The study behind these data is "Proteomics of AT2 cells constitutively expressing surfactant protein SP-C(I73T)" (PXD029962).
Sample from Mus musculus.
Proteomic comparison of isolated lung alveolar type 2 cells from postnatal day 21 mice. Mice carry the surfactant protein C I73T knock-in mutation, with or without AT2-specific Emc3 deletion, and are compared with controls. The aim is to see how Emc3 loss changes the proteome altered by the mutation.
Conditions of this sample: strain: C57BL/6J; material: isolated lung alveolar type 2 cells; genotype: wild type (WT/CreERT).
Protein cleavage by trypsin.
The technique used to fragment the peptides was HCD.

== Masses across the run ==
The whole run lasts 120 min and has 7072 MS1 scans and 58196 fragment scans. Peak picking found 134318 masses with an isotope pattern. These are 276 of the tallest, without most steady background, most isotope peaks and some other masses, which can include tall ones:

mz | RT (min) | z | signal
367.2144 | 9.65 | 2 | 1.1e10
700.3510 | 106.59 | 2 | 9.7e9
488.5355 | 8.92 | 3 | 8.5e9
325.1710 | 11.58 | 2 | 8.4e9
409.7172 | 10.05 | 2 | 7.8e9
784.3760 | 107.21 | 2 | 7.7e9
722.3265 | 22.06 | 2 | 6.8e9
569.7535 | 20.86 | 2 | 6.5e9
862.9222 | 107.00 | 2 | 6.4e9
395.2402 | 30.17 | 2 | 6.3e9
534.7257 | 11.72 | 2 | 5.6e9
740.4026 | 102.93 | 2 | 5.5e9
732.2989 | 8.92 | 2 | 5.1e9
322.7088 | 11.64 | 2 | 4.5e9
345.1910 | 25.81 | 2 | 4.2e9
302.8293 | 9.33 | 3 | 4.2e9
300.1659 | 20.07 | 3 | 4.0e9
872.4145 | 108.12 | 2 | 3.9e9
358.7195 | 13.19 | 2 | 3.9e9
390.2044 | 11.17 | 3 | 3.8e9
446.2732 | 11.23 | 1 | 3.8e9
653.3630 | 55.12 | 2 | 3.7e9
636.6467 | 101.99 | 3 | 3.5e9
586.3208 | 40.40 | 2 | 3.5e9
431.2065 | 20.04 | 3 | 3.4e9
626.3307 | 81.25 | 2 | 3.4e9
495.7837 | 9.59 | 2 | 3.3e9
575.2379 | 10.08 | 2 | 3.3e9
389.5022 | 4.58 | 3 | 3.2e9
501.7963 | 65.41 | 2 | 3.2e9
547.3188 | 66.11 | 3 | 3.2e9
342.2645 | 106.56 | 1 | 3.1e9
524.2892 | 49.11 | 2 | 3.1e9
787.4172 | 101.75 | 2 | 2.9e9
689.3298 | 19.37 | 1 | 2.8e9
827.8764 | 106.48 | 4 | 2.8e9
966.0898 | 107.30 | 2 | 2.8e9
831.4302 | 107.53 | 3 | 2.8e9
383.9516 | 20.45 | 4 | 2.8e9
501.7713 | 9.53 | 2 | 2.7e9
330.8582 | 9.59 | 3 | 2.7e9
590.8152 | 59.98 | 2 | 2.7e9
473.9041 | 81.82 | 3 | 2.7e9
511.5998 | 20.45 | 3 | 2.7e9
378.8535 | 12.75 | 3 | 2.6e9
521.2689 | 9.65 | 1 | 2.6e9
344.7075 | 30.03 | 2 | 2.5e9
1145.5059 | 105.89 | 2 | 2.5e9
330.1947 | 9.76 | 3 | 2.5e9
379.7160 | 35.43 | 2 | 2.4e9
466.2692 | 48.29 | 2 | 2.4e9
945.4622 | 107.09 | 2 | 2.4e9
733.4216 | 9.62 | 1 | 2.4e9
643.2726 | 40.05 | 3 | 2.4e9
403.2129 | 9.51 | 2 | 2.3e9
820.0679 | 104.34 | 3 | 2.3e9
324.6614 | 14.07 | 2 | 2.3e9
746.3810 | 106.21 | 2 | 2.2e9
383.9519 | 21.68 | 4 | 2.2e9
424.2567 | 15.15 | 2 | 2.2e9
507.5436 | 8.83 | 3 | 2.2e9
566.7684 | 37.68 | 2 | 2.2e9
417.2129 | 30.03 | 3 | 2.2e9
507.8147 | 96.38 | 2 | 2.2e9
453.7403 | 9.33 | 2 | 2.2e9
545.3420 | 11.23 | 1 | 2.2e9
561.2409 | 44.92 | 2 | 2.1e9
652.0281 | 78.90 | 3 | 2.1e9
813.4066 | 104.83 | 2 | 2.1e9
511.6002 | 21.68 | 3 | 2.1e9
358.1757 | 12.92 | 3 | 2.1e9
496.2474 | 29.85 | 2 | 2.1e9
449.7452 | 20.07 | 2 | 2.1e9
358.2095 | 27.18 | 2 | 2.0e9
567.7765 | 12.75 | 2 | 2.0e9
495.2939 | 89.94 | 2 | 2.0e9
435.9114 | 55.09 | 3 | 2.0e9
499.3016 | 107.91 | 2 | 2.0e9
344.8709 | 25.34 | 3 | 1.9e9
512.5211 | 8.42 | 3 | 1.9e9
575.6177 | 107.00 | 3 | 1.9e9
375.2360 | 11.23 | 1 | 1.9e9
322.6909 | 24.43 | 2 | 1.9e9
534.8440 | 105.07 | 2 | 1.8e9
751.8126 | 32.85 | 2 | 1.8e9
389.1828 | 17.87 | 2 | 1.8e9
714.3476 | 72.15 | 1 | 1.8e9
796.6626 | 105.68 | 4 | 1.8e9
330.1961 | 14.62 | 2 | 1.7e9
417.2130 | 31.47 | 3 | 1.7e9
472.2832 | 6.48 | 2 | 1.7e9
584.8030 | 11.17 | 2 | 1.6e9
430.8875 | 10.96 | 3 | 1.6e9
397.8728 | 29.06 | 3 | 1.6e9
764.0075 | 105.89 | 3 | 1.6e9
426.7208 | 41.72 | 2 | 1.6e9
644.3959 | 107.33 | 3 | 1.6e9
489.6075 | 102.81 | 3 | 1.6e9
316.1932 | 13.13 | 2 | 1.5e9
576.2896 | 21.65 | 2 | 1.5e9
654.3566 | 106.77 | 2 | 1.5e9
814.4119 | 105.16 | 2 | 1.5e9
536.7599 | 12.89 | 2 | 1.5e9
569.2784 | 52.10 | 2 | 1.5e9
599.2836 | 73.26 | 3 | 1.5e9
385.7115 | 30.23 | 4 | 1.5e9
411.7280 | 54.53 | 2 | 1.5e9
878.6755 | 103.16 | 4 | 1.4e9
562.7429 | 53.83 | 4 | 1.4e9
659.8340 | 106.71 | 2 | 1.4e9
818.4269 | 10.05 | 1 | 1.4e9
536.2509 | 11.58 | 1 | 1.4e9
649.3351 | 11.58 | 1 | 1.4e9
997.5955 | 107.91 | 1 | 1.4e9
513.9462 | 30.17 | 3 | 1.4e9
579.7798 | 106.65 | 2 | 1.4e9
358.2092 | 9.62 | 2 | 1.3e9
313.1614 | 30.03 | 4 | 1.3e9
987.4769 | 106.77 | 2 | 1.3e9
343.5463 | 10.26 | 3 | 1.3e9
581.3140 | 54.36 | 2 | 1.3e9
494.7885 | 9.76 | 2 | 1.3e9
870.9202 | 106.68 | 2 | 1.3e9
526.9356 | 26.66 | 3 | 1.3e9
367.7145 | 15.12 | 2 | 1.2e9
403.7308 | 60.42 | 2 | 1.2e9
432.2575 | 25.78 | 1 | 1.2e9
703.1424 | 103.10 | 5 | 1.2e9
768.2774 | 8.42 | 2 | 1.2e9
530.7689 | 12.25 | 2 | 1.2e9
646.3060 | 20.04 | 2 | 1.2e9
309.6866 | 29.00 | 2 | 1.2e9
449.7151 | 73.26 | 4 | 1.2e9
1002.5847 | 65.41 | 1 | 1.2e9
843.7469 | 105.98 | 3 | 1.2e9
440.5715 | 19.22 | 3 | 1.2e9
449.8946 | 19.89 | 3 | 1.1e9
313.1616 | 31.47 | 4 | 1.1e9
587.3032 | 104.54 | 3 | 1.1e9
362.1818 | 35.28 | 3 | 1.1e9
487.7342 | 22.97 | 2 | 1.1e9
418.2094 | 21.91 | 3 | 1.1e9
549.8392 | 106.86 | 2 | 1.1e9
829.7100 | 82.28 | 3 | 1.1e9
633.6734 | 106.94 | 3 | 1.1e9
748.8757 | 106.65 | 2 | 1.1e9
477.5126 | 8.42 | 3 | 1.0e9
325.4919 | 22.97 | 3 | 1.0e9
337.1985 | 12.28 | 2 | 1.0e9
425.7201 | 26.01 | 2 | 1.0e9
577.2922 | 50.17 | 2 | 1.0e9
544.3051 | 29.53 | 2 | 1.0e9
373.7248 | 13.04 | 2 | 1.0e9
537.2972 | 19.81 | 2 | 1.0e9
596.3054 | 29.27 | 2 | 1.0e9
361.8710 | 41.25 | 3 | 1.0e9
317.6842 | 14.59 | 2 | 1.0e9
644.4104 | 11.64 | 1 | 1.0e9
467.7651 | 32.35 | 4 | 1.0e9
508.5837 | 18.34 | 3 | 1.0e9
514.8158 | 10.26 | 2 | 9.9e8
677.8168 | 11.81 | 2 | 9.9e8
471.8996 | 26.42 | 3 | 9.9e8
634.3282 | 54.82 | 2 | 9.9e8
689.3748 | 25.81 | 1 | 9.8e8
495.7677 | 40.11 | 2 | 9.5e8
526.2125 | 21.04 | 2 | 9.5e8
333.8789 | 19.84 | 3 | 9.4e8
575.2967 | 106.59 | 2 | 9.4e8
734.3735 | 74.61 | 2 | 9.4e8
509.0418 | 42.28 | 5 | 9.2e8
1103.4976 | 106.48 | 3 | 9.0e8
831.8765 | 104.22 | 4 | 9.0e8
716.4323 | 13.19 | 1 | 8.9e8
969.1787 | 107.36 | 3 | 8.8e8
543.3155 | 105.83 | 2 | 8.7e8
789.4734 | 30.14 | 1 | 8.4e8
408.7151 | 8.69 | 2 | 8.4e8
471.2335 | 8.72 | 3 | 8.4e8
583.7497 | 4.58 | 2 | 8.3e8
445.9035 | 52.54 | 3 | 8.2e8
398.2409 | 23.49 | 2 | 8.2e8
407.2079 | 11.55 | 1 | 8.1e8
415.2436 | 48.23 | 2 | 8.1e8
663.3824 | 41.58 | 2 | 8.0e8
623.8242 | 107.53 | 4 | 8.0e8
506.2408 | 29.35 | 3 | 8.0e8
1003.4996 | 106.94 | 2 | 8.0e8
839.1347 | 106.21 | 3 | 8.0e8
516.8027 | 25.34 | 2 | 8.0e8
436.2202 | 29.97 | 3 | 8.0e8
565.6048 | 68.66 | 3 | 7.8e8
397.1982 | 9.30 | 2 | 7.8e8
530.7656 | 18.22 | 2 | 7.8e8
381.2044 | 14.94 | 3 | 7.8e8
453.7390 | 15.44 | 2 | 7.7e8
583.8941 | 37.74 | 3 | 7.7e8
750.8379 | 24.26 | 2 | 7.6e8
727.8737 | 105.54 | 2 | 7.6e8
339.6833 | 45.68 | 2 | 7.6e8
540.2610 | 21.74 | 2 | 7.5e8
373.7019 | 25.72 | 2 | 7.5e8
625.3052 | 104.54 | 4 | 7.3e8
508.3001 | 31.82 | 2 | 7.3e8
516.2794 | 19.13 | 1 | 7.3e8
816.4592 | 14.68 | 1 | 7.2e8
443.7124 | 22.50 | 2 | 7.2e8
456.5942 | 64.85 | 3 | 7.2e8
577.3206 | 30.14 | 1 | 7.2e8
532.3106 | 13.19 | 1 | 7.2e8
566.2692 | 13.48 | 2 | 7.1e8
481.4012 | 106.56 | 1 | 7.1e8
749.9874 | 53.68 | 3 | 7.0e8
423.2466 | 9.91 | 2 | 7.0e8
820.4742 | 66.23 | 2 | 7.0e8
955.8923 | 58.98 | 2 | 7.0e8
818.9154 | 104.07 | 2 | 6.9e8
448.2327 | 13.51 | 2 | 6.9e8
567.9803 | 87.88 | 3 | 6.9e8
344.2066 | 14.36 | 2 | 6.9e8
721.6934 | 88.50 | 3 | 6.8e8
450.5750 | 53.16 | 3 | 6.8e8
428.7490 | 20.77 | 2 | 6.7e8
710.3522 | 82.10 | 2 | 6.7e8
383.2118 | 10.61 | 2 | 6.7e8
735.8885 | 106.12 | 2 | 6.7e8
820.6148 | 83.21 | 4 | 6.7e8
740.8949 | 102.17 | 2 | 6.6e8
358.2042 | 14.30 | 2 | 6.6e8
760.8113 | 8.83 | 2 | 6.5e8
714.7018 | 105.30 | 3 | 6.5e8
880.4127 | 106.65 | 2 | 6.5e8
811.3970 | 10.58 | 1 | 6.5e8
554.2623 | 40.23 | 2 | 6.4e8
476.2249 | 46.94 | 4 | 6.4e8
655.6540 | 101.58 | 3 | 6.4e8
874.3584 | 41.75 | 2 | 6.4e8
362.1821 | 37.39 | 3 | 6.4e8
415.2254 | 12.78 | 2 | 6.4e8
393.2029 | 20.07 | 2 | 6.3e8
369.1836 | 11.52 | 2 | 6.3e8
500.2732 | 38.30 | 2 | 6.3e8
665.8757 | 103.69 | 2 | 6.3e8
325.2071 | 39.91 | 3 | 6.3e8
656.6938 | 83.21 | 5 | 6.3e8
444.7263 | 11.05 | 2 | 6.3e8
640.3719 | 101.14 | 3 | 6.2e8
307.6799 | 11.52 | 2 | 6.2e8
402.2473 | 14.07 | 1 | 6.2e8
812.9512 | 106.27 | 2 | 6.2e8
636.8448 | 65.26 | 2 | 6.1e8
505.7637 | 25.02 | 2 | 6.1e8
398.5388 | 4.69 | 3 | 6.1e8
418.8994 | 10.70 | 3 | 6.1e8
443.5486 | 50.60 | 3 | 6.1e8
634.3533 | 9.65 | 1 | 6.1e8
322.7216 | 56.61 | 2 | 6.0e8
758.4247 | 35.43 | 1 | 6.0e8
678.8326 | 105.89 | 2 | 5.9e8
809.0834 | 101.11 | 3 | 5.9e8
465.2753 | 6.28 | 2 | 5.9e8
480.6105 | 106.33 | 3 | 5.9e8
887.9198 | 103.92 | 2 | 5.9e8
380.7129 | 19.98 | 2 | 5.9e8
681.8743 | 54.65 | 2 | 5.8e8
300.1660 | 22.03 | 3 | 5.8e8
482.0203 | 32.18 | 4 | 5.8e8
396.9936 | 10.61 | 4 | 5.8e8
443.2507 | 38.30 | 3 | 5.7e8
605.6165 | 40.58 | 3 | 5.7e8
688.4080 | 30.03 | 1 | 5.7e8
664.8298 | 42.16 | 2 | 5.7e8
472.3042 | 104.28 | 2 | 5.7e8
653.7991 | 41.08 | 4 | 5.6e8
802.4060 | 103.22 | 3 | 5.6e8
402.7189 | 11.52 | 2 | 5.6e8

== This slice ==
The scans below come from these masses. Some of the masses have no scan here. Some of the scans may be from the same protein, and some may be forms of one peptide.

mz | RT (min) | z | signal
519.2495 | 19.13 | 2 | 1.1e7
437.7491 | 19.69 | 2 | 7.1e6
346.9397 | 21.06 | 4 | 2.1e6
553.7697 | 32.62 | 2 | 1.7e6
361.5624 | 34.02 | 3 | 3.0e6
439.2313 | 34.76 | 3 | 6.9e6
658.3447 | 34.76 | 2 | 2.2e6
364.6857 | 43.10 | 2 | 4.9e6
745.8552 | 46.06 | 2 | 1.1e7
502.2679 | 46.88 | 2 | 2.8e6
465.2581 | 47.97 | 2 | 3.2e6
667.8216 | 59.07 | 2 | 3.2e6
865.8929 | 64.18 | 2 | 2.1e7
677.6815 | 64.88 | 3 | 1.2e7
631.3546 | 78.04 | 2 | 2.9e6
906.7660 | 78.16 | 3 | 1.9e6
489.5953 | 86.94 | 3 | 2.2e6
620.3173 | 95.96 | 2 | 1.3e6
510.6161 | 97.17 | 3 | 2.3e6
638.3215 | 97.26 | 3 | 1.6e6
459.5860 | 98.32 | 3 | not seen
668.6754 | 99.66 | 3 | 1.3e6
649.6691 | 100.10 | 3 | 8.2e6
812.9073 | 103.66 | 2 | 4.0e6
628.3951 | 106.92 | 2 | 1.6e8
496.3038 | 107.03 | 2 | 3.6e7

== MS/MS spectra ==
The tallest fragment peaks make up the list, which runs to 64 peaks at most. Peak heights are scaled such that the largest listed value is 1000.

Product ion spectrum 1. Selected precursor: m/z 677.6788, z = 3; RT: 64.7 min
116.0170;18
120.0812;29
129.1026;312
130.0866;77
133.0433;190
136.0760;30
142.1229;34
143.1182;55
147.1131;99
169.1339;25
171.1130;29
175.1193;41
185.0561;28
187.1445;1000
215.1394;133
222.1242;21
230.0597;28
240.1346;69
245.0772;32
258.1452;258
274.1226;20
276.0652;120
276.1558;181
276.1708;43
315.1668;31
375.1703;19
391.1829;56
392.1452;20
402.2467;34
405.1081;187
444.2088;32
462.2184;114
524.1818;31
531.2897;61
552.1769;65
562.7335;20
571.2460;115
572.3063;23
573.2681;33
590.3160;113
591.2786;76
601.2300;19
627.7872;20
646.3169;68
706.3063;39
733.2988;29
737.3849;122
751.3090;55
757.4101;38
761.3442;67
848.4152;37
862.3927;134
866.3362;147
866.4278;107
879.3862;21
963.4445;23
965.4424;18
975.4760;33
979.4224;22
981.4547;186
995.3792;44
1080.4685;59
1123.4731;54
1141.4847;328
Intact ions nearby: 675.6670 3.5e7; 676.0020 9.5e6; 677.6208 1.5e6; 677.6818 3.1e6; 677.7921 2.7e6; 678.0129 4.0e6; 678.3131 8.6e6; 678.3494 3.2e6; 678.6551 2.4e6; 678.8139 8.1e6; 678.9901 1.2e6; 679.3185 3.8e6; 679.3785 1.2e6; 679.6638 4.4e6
Labelled peaks:
a2	143.1182
b2	171.1130
y1	175.1193
y3	402.2467
y4	531.2897
y5	646.3169
b7	757.4101
y6	761.3442
y7	862.3927
y8	975.4760
Peptide call: LGIEKTDPTTLTDDEINR, probability 90%

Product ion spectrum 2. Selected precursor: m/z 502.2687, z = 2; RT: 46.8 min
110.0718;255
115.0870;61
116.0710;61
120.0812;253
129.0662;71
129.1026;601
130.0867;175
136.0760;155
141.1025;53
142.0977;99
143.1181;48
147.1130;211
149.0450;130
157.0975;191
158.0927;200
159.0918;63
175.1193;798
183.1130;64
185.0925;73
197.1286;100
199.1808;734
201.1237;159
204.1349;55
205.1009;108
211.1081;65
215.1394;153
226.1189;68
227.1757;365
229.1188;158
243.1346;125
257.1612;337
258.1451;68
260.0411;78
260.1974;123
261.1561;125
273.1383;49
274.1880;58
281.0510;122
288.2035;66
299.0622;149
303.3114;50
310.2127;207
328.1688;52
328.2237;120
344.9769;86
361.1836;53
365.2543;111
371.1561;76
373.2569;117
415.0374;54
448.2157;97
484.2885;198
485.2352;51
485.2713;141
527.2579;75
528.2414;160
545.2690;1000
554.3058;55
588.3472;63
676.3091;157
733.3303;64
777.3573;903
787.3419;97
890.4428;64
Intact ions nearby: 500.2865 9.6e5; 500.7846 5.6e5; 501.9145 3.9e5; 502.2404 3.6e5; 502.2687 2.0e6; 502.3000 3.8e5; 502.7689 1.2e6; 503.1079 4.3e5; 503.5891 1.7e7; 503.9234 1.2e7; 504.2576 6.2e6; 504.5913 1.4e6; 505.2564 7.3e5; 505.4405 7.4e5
Labelled peaks:
int. PS-CO	157.0975
y1-NH3	158.0927
y1	175.1193
int. PS	185.0925
int. LT-H2O	197.1286
a2	199.1808
int. LT	215.1394
b2	227.1757
y5++	273.1383
b3-H2O	310.2127
b3	328.2237
y3	361.1836
int. PSGE	371.1561
y4	448.2157
y5-H2O	527.2579
y5-NH3	528.2414
y5	545.2690
y6	676.3091
y7	777.3573
y8	890.4428
Peptide call: LLTMPSGER, probability 99%

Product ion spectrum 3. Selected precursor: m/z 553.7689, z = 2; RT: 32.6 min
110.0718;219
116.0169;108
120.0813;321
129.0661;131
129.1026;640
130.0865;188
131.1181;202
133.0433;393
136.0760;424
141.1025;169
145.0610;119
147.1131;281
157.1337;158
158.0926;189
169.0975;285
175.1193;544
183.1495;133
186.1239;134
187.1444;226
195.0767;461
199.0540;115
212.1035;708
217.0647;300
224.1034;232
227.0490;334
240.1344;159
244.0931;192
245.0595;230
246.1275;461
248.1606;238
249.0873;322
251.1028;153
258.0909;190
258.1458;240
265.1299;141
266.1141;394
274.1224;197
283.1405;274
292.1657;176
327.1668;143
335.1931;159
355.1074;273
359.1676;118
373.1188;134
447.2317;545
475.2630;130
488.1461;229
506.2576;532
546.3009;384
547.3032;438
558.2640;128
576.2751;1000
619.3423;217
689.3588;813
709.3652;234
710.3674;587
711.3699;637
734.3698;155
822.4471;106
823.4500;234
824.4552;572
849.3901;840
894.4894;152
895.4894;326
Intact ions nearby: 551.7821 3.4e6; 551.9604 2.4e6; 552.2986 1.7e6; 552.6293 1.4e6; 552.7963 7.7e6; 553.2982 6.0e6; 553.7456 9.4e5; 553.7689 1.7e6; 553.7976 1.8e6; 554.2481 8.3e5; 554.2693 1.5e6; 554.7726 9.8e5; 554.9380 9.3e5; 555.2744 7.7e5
Labelled peaks:
immonium C(cam)	133.0433
b2	145.0610
y1-NH3	158.0926
y1	175.1193
b3-H2O	240.1344
b3	258.1458
y3-NH3	359.1676
y4	447.2317
y5-H2O	558.2640
y5	576.2751
y6	689.3588
y7	849.3901
Peptide call: SGLC(+57.02)IEANSR, probability 99%
Further peaks fit a co-eluting peptide: NPALYASNVR, 2+, precursor 552.80. Ions: b2 212.1035, b3 283.1405, y4 475.2630, y5 546.3009, y6 709.3652, y7 822.4471

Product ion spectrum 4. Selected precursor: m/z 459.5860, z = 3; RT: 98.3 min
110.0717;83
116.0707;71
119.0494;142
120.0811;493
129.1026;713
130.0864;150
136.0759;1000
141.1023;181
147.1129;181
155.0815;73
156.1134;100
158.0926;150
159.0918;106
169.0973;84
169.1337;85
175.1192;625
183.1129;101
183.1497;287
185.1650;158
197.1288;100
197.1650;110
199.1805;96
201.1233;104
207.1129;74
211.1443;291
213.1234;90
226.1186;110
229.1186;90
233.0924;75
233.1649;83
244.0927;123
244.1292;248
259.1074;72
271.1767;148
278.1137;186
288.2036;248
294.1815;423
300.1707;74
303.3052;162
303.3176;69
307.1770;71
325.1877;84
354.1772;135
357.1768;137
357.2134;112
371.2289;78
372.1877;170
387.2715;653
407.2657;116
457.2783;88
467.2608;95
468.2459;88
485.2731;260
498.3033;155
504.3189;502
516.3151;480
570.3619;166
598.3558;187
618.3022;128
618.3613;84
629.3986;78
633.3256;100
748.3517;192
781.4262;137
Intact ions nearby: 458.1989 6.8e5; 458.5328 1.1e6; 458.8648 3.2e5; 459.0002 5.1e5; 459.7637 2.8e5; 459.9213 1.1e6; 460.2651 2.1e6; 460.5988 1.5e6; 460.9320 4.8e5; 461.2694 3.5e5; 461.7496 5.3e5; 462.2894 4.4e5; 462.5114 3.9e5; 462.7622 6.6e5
Labelled peaks:
immonium F	120.0811
y1-NH3	158.0926
y1	175.1192
y2-NH3	271.1767
y2	288.2036
b3	371.2289
y3	387.2715
y4-H2O	498.3033
y4	516.3151
y5	629.3986
b5	633.3256
b6	748.3517
Peptide call: KIEFDDLEVIR, probability 99%
Further peaks fit a co-eluting peptide: KDQLLYNPLFK, 3+, precursor 460.26. Ions: y1 147.1129, b2 244.1292, y2 294.1815, b3 372.1877, y3 407.2657, b4 485.2731, y4 504.3189, b5 598.3558, y5 618.3613, y6 781.4262

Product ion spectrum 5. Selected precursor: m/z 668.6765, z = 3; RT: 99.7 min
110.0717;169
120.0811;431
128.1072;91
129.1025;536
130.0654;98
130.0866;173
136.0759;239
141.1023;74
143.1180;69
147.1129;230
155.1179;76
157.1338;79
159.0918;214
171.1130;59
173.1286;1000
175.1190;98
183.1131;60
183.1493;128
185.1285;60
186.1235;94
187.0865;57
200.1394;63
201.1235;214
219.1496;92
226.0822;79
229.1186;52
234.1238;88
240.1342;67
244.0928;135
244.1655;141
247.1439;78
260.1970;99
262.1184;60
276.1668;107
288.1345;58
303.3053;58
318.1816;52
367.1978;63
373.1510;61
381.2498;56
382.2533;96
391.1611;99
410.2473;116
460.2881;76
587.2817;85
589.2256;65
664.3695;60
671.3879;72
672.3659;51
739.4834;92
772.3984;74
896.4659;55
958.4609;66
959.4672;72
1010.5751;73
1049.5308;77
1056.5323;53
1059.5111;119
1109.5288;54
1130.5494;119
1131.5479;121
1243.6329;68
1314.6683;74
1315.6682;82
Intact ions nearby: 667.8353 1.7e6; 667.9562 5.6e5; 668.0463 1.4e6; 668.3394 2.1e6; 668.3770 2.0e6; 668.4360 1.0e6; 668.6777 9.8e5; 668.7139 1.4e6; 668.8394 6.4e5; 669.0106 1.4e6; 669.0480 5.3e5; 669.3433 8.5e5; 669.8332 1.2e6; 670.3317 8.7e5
Labelled peaks:
immonium F	120.0811
y1-H2O	129.1025
y1-NH3	130.0866
immonium Y	136.0759
y1	147.1129
a2	173.1286
b2-H2O	183.1131
b2	201.1235
int. FVA	318.1816
y3	367.1978
int. ENF-H2O	373.1510
int. ENF	391.1611
y5	587.2817
y6	772.3984
y8	958.4609
y8 isotope	959.4672
y9	1059.5111
y10	1130.5494
y10 isotope	1131.5479
y11	1243.6329
y12	1314.6683
y12 isotope	1315.6682
Peptide call: TVENFVALATGEK(+57.02)GYGYK, probability 75%; alternatively another sequence or form, probability 25%

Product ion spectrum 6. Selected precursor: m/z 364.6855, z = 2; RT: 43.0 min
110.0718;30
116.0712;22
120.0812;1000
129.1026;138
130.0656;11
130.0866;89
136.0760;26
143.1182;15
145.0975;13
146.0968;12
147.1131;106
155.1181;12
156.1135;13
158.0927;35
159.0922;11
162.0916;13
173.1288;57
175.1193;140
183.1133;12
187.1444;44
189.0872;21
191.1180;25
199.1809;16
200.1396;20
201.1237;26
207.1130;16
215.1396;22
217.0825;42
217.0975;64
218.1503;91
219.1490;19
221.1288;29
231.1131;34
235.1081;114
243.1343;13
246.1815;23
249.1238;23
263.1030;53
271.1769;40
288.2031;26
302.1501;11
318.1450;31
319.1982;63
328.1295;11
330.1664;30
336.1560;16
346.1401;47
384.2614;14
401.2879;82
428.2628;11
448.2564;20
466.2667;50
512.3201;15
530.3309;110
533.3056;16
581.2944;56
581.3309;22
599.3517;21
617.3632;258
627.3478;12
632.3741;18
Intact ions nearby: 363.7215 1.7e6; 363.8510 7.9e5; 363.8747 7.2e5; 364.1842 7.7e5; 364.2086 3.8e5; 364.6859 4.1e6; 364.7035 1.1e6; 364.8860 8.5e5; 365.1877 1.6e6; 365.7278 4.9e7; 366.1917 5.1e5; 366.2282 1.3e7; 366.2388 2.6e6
Labelled peaks: no ion series assigned
Peptide call: no reliable match

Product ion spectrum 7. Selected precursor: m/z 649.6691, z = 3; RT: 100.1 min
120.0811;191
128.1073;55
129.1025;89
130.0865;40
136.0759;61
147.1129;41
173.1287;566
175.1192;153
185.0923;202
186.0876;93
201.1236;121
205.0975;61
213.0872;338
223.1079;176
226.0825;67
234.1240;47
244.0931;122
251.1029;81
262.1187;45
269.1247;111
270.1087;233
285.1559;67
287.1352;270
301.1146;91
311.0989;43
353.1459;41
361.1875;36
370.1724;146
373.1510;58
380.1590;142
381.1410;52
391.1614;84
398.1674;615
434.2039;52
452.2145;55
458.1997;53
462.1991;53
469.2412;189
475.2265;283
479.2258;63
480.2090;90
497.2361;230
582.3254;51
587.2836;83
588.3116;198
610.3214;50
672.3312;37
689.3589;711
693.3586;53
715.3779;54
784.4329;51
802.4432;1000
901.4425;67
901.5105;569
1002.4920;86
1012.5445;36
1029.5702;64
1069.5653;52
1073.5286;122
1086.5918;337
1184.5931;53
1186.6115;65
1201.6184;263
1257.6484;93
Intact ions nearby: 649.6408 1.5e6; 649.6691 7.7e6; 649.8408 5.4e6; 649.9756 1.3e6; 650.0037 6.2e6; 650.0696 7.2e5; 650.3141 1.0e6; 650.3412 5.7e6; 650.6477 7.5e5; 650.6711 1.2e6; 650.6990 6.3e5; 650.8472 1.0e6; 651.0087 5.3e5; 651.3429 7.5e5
Labelled peaks:
immonium F	120.0811
y1-H2O	129.1025
y1-NH3	130.0865
immonium Y	136.0759
y1	147.1129
a2	173.1287
b2	201.1236
y5	587.2836
b6-H2O	672.3312
y6	715.3779
y8	901.4425
y9	1002.4920
y10	1073.5286
y11	1186.6115
y12	1257.6484
Peptide call: TVENFVALATGEKGYGYK, probability 99%

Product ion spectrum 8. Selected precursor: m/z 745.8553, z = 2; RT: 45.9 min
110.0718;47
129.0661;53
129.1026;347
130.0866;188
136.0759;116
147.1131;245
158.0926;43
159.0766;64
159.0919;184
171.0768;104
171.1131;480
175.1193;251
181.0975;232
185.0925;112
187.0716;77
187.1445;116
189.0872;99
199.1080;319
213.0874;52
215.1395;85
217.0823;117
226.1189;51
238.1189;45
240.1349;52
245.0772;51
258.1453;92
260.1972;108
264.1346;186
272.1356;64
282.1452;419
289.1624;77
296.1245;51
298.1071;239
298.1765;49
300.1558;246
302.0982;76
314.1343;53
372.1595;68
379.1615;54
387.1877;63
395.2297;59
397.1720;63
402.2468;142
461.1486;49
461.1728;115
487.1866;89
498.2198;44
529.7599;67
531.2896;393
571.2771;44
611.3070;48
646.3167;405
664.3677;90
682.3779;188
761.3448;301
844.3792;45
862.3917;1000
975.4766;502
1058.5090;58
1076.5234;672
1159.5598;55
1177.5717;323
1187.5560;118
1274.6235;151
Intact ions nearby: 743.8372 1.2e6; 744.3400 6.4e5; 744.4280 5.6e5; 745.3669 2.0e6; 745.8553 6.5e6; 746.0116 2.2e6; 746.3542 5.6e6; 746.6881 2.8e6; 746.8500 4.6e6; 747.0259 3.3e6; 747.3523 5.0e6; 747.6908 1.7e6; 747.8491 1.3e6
Against scan 1, this peptide measures about 540.32 Da lighter. Recurring here: that scan's y1, y3, y4, y5, y6, y7 and y8.
Labelled peaks:
y1-NH3	158.0926
int. PT-CO	171.1131
y1	175.1193
int. PT-H2O	181.0975
int. DP-CO	185.0925
int. TL-CO	187.1445
a2	189.0872
int. PT	199.1080
int. DP	213.0874
int. TL	215.1395
b2	217.0823
int. DE	245.0772
y2-NH3	272.1356
int. PTT-H2O	282.1452
y2	289.1624
b3-H2O	296.1245
int. PTT	300.1558
b3	314.1343
b4-H2O	397.1720
y3	402.2468
int. TDDE	461.1486
b5-H2O	498.2198
y9-H2O++	529.7599
y4	531.2896
b6-H2O	611.3070
y5	646.3167
y6	761.3448
y7-H2O	844.3792
y7	862.3917
y8	975.4766
y9-H2O	1058.5090
y9	1076.5234
y10-H2O	1159.5598
y10	1177.5717
y11	1274.6235
Peptide call: TDPTTLTDDEINR, probability 99%

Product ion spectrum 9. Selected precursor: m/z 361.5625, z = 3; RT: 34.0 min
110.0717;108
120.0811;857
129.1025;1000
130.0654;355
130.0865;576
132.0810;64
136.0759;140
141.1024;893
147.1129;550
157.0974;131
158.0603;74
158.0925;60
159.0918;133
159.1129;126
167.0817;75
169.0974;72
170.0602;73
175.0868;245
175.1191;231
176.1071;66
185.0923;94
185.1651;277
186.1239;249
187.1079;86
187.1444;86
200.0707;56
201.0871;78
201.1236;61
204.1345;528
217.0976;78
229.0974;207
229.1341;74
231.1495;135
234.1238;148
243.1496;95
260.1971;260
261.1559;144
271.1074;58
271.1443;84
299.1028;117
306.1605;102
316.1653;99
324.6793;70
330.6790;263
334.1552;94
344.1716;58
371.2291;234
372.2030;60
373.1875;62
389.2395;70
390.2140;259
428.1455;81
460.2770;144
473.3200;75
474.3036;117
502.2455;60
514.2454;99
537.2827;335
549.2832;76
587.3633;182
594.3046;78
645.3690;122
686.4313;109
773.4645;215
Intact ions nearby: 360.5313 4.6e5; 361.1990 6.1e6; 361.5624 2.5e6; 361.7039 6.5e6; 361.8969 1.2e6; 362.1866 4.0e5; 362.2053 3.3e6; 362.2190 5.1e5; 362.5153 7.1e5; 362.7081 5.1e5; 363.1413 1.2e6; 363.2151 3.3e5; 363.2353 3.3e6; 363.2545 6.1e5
Labelled peaks:
y1-H2O	129.1025
y1-NH3	130.0865
y1	147.1129
a2	185.1651
b9-NH3++	460.2770
y4	473.3200
y5	587.3633
y6	686.4313
y7	773.4645
Peptide call: LVPSVNGIRK, probability 98%

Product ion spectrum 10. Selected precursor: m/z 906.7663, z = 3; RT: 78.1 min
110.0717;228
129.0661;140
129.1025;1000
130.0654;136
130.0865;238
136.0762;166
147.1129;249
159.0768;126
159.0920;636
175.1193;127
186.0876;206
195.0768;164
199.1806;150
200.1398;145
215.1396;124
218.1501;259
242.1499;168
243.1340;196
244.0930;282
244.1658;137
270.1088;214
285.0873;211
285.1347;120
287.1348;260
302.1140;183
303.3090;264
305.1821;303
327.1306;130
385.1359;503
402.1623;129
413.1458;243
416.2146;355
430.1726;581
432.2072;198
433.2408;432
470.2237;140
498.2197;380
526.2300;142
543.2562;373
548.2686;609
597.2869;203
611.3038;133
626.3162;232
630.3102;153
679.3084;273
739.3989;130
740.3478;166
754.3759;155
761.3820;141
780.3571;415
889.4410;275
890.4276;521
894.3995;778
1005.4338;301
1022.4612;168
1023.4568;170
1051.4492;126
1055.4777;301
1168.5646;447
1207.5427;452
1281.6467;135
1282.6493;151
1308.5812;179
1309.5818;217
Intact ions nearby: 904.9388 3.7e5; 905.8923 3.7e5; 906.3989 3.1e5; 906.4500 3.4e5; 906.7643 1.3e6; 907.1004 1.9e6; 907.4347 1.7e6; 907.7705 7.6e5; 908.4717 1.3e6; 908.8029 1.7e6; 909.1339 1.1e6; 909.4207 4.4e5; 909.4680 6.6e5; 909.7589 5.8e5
Labelled peaks:
y1-H2O	129.1025
y1-NH3	130.0865
y1	147.1129
int. TG	159.0768
immonium W	159.0920
int. GQ	186.0876
y2-H2O	200.1398
int. IE-CO	215.1396
y2	218.1501
int. QL	242.1499
int. IE	243.1340
int. DQ	244.0930
int. PGD	270.1088
int. TGQ	287.1348
b2	302.1140
y3	305.1821
int. PGDD	385.1359
int. DQSA	402.1623
b3-NH3	413.1458
y4-NH3	416.2146
b3	430.1726
y4	433.2408
int. PGDDI	498.2197
b4-NH3	526.2300
b4	543.2562
y5	548.2686
int. PGDDII	611.3038
y6	679.3084
y7	780.3571
y8	894.3995
y9-NH3	1005.4338
y9	1022.4612
y9 isotope	1023.4568
b9	1055.4777
b10	1168.5646
y11	1207.5427
b11	1281.6467
b11 isotope	1282.6493
y12	1308.5812
y12 isotope	1309.5818
Peptide call: WDQLKPGDDIIETGQQNTMDQSAK, probability 99%

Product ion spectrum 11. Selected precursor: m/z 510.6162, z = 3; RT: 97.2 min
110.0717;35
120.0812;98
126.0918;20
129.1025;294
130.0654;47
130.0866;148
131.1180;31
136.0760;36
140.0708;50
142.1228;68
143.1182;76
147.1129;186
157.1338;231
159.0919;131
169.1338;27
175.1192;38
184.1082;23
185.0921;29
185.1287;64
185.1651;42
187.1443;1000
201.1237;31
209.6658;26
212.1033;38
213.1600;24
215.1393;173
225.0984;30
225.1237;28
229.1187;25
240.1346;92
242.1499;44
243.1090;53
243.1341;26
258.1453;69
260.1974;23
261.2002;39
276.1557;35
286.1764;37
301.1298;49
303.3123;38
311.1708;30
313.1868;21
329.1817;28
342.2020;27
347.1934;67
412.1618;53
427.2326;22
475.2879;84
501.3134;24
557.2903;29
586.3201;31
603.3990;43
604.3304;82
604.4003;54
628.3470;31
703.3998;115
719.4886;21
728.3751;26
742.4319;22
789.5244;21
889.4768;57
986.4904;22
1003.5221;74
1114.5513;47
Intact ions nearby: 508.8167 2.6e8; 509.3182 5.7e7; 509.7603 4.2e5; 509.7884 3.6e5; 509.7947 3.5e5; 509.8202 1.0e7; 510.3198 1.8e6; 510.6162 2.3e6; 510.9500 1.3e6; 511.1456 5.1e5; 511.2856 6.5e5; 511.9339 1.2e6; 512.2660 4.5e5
Labelled peaks:
y1-H2O	129.1025
y1-NH3	130.0866
y1	147.1129
int. LA-CO	157.1338
immonium W	159.0919
int. LA	185.1287
a2	187.1443
int. VE-CO	201.1237
b2	215.1393
int. VE	229.1187
int. IQ	242.1499
int. QN	243.1090
y2-H2O	258.1453
y2	276.1557
b3	286.1764
int. NW	301.1298
int. AIQ	313.1868
y3-H2O	329.1817
y3	347.1934
int. AIQN	427.2326
y4	475.2879
y9-H2O++	557.2903
y5-H2O	586.3201
y5	604.3304
y6	703.3998
y7	889.4768
y8-NH3	986.4904
y8	1003.5221
y9-NH3	1114.5513
Peptide call: TLAIQNWVEKAEK, probability 99%

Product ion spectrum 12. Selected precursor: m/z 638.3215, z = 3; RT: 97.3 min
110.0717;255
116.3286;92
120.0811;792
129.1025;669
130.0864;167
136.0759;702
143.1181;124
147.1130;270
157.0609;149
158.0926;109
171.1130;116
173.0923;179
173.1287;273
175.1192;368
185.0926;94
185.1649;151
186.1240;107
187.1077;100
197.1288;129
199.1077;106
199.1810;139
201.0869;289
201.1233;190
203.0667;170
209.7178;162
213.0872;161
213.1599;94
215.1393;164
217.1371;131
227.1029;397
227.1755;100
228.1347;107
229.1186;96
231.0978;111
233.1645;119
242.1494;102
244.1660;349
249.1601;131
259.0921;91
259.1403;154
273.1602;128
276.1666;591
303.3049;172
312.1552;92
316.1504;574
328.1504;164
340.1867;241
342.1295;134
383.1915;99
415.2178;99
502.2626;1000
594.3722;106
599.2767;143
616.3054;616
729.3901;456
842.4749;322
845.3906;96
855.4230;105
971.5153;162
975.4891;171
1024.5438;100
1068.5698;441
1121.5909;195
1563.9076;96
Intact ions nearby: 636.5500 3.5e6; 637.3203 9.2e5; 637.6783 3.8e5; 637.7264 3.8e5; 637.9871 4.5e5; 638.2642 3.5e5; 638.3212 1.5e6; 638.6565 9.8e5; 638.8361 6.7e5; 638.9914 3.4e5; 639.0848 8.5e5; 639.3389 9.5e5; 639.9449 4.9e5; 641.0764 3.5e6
Labelled peaks:
y1-NH3	158.0926
y1	175.1192
b2	203.0667
y2-NH3	259.1403
y2	276.1666
b3	316.1504
int. ETP	328.1504
int. PEL	340.1867
b4	415.2178
y4	502.2626
y5-NH3	599.2767
y5	616.3054
y6	729.3901
y7	842.4749
b8	845.3906
y8	971.5153
y9	1068.5698
Peptide call: SDLVAEETPELLNPETR, probability 99%

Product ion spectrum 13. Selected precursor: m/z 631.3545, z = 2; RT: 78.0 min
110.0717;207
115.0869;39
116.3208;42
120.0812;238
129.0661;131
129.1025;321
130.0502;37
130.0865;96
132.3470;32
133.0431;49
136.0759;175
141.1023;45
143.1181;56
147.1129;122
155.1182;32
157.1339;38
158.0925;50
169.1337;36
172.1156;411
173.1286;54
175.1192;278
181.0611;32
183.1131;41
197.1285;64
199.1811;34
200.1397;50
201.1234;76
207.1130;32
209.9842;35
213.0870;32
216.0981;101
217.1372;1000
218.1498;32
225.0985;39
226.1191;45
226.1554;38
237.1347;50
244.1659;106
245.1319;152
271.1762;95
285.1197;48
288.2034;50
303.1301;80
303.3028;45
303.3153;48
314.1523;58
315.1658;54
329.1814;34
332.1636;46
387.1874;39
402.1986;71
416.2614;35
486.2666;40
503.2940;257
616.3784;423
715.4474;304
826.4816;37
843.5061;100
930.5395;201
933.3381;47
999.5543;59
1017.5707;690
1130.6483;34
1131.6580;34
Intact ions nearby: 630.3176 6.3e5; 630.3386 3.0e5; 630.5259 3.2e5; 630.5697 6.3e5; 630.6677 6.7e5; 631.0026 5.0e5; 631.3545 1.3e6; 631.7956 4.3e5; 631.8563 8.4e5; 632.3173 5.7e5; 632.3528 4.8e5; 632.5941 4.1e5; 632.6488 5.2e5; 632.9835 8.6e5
Labelled peaks:
y1-NH3	158.0925
int. IS-CO	173.1286
y1	175.1192
int. IS-H2O	183.1131
int. IS	201.1234
int. SQ	216.0981
a2	217.1372
b2	245.1319
y2-NH3	271.1762
int. SSQ-H2O	285.1197
y2	288.2034
int. SSQ	303.1301
b3-H2O	314.1523
int. SQV	315.1658
int. ISQ	329.1814
b3	332.1636
int. SSQV	402.1986
y3	416.2614
y4-NH3	486.2666
y4	503.2940
y5	616.3784
y6	715.4474
y7-NH3	826.4816
y7	843.5061
y8	930.5395
y9-H2O	999.5543
y9	1017.5707
y10	1130.6483
y10 isotope	1131.6580
Peptide call: MISSQVISQLR, probability 99%

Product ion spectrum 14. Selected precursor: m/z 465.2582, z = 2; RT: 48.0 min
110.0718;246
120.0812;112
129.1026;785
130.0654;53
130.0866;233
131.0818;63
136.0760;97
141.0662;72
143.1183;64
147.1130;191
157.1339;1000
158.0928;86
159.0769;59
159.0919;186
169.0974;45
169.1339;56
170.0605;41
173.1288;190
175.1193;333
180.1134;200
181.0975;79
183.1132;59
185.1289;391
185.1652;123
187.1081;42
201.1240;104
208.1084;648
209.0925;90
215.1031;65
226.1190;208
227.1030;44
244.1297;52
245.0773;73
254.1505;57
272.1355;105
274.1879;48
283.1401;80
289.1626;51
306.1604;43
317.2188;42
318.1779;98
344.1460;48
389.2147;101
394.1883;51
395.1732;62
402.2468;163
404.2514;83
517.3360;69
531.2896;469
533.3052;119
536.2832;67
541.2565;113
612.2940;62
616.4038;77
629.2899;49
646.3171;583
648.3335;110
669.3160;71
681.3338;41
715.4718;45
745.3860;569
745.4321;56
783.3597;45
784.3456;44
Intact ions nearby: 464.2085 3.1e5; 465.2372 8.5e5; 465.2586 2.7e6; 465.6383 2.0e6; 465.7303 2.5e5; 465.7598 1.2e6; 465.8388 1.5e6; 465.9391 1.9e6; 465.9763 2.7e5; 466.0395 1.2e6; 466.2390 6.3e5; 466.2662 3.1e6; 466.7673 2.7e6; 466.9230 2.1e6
Labelled peaks:
a2	157.1339
y1-NH3	158.0928
y1	175.1193
b2	185.1289
y2-NH3	272.1355
y2	289.1626
int. VDE	344.1460
y3	402.2468
y4	531.2896
y5-NH3	629.2899
y5	646.3171
y6	745.3860
Peptide call: ALVDELNR, probability 99%
Further peaks fit a co-eluting peptide: LSHANSAVVLSAVK, 3+, precursor 465.94. Ions: y1 147.1130, b2 201.1240, y3 317.2188, y4 404.2514, y5 517.3360, y6 616.4038, b7 681.3338, y7 715.4718

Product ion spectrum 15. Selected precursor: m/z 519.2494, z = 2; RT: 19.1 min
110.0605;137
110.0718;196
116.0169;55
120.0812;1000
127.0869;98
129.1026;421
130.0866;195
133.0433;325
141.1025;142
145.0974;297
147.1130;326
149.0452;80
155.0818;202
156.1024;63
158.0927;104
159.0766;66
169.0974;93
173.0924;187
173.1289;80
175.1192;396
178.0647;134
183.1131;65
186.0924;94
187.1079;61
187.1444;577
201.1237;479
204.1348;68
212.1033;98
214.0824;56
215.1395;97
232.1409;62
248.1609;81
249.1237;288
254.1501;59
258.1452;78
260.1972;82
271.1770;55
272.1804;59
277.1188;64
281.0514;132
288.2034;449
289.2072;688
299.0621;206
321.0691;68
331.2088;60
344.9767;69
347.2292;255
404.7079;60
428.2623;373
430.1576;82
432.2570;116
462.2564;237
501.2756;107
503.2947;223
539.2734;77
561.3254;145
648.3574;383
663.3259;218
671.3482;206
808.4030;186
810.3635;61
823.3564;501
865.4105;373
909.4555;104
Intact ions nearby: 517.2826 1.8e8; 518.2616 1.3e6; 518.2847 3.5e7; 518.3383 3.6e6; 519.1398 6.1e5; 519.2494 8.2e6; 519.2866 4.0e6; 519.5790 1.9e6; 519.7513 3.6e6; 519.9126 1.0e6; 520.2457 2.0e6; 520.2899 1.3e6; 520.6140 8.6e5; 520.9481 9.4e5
Labelled peaks:
y1-H2O	129.1026
y1-NH3	130.0866
immonium C(cam)	133.0433
a2	145.0974
y1	147.1130
b2-H2O	155.0818
b2	173.0924
b3-H2O	212.1033
y2	260.1972
y3	347.2292
y4	462.2564
y5	561.3254
y6	648.3574
y8	865.4105
Peptide call: ATGC(+57.02)SVDSLK, probability 90%

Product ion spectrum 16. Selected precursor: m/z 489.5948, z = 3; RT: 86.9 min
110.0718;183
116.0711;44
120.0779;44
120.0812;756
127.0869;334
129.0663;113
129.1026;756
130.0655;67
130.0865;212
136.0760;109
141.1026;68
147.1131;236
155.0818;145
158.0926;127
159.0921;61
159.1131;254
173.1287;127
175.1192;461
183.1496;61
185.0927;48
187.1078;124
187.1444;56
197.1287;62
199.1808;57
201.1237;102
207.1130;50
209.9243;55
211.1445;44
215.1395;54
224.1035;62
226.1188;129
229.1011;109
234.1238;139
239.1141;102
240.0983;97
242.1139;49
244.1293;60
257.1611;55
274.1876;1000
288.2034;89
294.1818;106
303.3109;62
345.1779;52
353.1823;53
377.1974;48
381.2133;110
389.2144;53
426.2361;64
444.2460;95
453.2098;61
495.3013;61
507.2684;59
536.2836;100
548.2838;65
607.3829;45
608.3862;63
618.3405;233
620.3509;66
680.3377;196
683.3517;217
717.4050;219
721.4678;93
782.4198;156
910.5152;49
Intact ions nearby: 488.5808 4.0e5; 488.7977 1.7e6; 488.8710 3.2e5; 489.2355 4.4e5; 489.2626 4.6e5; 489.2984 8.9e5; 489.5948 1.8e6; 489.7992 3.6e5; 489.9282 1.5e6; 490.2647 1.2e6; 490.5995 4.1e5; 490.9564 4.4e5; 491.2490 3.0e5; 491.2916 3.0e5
Labelled peaks:
immonium F	120.0812
a2	127.0869
b2	155.0818
y1-NH3	158.0926
y1	175.1192
b3-H2O	224.1035
b3	242.1139
y2-NH3	257.1611
y2	274.1876
int. TDK	345.1779
y3	389.2144
int. VTDK	444.2460
y4	536.2836
y5	683.3517
y6	782.4198
y7	910.5152
Peptide call: GPSVTDKVFFDVR, probability 99%

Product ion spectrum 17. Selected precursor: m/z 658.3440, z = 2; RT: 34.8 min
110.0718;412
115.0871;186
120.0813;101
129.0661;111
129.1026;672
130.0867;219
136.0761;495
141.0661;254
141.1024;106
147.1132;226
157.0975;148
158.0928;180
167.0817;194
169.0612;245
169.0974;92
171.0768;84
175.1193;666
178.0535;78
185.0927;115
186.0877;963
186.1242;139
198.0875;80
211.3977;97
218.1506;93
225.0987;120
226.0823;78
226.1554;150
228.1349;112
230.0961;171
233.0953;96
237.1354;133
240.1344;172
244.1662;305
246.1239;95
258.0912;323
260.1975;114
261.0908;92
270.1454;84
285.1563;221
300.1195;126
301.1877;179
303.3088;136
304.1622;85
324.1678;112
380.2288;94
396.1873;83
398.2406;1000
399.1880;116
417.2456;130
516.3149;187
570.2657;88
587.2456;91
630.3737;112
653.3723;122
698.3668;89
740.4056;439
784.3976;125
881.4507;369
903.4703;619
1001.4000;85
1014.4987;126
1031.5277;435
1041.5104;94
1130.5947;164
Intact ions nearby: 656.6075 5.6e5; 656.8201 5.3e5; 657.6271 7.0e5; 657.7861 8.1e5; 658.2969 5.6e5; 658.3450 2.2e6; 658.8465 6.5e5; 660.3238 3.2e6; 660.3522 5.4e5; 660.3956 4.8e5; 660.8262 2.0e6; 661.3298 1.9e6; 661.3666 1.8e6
Labelled peaks:
immonium H	110.0718
immonium Y	136.0761
a2	158.0928
b2-NH3	169.0612
y1	175.1193
b2	186.0877
int. SH	225.0987
int. VQ	228.1349
int. HV	237.1354
b3	285.1563
y2	304.1622
int. SHV	324.1678
b4-NH3	396.1873
y3	417.2456
y4	516.3149
y5	653.3723
y6	740.4056
y7	903.4703
y8-NH3	1014.4987
y8	1031.5277
y9	1130.5947
Peptide call: ANVQYSHVLER, probability 99%

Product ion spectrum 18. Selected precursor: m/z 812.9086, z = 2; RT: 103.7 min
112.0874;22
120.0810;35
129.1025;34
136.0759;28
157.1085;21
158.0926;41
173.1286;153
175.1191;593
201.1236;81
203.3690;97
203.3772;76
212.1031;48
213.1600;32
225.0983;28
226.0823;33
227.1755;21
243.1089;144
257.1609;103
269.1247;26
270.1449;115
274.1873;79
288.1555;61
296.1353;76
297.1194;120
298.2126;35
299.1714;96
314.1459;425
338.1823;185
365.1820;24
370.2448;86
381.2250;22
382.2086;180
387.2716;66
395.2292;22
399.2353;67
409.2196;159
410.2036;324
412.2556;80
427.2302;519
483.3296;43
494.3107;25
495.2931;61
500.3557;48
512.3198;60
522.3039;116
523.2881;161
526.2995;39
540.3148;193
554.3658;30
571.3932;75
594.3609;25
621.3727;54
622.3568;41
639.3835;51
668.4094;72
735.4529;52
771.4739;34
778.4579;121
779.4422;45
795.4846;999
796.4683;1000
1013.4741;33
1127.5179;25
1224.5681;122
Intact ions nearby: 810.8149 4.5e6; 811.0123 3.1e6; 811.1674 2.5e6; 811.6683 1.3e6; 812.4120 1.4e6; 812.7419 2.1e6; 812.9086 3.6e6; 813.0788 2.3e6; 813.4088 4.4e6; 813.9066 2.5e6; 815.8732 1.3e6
Labelled peaks:
immonium R-NH3	112.0874
immonium Y	136.0759
y1-H2O	157.1085
y1-NH3	158.0926
a2	173.1286
y1	175.1191
b2	201.1236
b3-H2O	270.1449
b3	288.1555
y2	338.1823
y8	1013.4741
y9	1127.5179
y10	1224.5681
Peptide call: SISLPNSC(+57.02)SILDYR, probability 99%

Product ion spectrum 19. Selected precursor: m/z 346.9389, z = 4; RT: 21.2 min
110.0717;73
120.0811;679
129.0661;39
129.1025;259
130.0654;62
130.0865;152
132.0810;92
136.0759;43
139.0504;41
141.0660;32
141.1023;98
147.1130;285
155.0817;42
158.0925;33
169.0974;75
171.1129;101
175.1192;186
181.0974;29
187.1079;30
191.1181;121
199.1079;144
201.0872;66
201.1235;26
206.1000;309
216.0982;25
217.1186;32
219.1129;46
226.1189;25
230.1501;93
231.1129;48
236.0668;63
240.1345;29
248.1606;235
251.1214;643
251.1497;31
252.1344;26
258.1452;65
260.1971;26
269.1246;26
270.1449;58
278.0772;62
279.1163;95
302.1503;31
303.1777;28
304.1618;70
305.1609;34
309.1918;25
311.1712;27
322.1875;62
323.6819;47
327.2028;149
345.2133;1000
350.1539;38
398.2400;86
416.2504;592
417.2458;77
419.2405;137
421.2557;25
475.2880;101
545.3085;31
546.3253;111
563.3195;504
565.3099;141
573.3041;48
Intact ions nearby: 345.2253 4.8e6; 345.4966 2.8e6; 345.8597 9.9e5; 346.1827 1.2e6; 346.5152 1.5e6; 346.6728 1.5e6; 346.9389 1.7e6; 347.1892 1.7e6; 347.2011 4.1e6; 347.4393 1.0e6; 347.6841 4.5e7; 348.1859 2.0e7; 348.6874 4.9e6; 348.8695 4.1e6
Labelled peaks: no ion series assigned
Peptide call: unidentified

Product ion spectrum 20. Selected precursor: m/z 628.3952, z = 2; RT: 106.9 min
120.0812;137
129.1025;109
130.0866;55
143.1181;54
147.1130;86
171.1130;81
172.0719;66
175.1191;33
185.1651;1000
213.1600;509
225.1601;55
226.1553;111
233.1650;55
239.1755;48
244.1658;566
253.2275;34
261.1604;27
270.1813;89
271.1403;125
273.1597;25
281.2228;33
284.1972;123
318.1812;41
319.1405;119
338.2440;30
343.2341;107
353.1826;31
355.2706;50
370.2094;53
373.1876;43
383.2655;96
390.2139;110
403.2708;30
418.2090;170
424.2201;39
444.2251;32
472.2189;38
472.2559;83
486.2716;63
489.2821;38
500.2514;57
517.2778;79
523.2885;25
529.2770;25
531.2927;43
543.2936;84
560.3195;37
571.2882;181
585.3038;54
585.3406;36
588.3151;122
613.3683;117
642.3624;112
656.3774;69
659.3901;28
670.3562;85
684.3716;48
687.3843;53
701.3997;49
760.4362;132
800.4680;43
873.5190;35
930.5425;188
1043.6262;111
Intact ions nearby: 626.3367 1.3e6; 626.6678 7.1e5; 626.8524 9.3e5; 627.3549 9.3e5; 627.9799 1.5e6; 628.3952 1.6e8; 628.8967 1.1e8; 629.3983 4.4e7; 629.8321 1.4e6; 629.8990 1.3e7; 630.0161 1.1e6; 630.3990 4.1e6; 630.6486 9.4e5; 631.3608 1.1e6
Labelled peaks:
immonium F	120.0812
y1-H2O	129.1025
y1-NH3	130.0866
int. IG-CO	143.1181
y1	147.1130
int. IG	171.1130
int. GN	172.0719
a2	185.1651
b2	213.1600
y2-H2O	226.1553
int. LF-CO	233.1650
y2	244.1658
int. LF	261.1604
int. VIG	270.1813
int. GNV	271.1403
int. IGL	284.1972
int. GLF	318.1812
int. FGN	319.1405
y3	343.2341
a4	355.2706
int. GNVV	370.2094
b4	383.2655
int. FGNV	418.2090
y6	613.3683
y7	760.4362
y8	873.5190
y9	930.5425
y10	1043.6262
Peptide call: IVIGLFGNVVPK, probability 99%

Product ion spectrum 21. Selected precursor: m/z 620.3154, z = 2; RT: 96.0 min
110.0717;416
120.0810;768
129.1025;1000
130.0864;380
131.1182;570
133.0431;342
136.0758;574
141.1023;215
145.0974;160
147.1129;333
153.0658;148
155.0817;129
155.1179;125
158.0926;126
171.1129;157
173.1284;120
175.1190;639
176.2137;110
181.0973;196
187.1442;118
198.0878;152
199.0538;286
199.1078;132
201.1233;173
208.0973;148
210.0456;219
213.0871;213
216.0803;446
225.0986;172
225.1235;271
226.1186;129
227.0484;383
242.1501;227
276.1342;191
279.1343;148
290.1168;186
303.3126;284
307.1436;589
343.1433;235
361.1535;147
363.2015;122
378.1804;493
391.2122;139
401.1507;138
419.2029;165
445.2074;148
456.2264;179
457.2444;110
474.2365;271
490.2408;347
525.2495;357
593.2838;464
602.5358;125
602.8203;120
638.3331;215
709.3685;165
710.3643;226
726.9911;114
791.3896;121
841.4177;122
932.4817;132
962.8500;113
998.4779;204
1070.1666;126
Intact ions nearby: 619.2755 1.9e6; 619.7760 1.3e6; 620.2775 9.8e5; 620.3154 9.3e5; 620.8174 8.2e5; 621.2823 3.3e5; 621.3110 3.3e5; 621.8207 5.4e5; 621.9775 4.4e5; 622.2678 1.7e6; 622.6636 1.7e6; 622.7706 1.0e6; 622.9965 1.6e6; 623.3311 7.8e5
Labelled peaks:
immonium F	120.0810
y1-H2O	129.1025
y1-NH3	130.0864
immonium C(cam)	133.0431
y1	147.1129
b2-NH3	225.1235
b2	242.1501
y2-NH3	290.1168
y2	307.1436
y3-NH3	361.1535
y3	378.1804
y8++	456.2264
y4	525.2495
y5	638.3331
y6	709.3685
y9	998.4779
Peptide call: LQSAMALFAC(+57.02)K, probability 99%

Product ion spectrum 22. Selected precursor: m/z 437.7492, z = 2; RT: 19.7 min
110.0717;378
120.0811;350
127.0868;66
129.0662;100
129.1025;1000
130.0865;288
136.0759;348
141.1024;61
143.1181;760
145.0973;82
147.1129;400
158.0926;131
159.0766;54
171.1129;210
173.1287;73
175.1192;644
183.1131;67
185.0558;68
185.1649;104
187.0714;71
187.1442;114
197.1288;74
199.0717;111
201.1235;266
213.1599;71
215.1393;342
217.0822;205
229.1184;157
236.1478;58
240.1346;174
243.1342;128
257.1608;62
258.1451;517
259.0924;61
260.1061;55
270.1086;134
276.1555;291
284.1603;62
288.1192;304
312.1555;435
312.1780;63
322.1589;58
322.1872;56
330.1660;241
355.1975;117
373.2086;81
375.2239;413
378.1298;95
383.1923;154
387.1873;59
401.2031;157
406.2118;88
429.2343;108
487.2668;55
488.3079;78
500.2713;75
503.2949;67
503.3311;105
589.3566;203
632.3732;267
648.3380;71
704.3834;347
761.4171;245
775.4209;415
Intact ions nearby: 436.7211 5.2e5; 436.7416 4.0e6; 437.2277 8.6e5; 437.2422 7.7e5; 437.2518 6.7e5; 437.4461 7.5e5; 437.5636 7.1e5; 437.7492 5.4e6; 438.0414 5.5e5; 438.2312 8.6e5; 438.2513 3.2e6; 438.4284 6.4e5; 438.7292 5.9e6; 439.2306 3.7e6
Labelled peaks:
y1-H2O	129.1025
y1-NH3	130.0865
a2	143.1181
y1	147.1129
b2	171.1129
a3	258.1451
int. ADT-H2O	270.1086
y2	276.1555
int. ADT	288.1192
int. DTI-H2O	312.1555
int. DTI	330.1660
y3	375.2239
b4	387.1873
int. ADTI	401.2031
prec-NH3++	429.2343
y4	488.3079
b5	500.2713
y5	589.3566
y6	704.3834
y7	775.4209
Peptide call: VADTIVEK, probability 99%

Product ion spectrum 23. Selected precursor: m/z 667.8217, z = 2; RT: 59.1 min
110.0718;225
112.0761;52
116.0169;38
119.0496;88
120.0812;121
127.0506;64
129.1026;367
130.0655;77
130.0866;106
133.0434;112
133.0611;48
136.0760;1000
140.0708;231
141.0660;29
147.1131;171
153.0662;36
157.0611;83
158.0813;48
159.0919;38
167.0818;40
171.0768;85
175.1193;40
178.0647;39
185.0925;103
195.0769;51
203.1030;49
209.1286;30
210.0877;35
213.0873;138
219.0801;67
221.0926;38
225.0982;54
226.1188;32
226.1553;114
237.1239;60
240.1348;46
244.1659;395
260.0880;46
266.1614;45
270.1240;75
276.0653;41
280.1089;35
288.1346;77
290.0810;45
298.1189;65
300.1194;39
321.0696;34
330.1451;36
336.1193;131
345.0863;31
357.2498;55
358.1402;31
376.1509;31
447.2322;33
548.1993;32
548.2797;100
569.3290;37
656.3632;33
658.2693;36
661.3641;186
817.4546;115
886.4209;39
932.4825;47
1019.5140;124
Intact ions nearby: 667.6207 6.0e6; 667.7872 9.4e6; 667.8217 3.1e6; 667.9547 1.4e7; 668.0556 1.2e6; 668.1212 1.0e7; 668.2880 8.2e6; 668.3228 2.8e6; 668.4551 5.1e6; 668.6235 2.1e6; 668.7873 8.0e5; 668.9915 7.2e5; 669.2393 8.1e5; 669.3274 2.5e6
Labelled peaks:
immonium W	159.0919
y1	175.1193
a2	288.1346
b2-H2O	298.1189
y4	447.2322
y5	548.2797
y6	661.3641
y8	817.4546
y9	932.4825
y10	1019.5140
Peptide call: EWSDGVLTNSAR, probability 90%

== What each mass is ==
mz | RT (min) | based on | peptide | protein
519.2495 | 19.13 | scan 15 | ATGC(+57.02)SVDSLK | Dync2h1
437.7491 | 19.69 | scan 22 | VADTIVEK | Dync2h1
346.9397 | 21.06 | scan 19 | no label | -
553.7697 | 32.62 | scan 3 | SGLC(+57.02)IEANSR | Dync2h1
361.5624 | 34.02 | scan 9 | LVPSVNGIRK | Mthfd1
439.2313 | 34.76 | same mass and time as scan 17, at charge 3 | ANVQYSHVLER | Dync2h1
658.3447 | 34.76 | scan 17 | ANVQYSHVLER | Dync2h1
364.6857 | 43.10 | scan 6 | no label | -
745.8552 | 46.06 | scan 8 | TDPTTLTDDEINR | Mthfd1
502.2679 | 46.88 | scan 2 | LLTMPSGER | Dync2h1
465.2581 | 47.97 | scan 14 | ALVDELNR | Dync2h1
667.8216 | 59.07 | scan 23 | EWSDGVLTNSAR | Dync2h1
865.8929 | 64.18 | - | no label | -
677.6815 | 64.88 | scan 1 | LGIEKTDPTTLTDDEINR | Mthfd1
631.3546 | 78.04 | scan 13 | MISSQVISQLR | Dync2h1
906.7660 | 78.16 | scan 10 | WDQLKPGDDIIETGQQNTMDQSAK | Dync2h1
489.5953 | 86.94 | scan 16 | GPSVTDKVFFDVR | Ppic
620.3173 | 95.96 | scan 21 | LQSAMALFAC(+57.02)K | Dync2h1
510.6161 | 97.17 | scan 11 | TLAIQNWVEKAEK | Dync2h1
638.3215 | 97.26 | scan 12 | SDLVAEETPELLNPETR | Slc39a4
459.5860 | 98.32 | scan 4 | KIEFDDLEVIR | Dync2h1
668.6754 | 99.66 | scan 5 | TVENFVALATGEK(+57.02)GYGYK (uncertain) | Ppic, if the peptide is right
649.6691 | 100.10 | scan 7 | TVENFVALATGEKGYGYK | Ppic
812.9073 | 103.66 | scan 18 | SISLPNSC(+57.02)SILDYR | Dync2h1
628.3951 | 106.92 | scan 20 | IVIGLFGNVVPK | Ppic
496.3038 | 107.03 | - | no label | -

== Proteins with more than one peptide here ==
- Scans 1, 8 and 9: 3 peptides of C-1-tetrahydrofolate synthase, cytoplasmic (Mthfd1, Q922D8). These scans cover residues 479-488 and 500-517 of its 935 residues.
- Scans 2, 3, 4, 10, 11, 13, 14, 15, 17, 18, 21, 22 and 23: 13 peptides of Cytoplasmic dynein 2 heavy chain 1 (Dync2h1, Q45VK7). These scans cover residues 551-560, 1058-1081, 1087-1097, 1236-1243, 2028-2039, 2075-2083, 2908-2915, 3094-3104, 3685-3695, 3967-3980, 4008-4018, 4147-4159 and 4189-4198 of its 4306 residues.
- Scans 7, 16 and 20: 3 peptides of Peptidyl-prolyl cis-trans isomerase C (Ppic, P30412). These scans cover residues 33-45 and 54-83 of its 212 residues. Scan 5 may belong here too.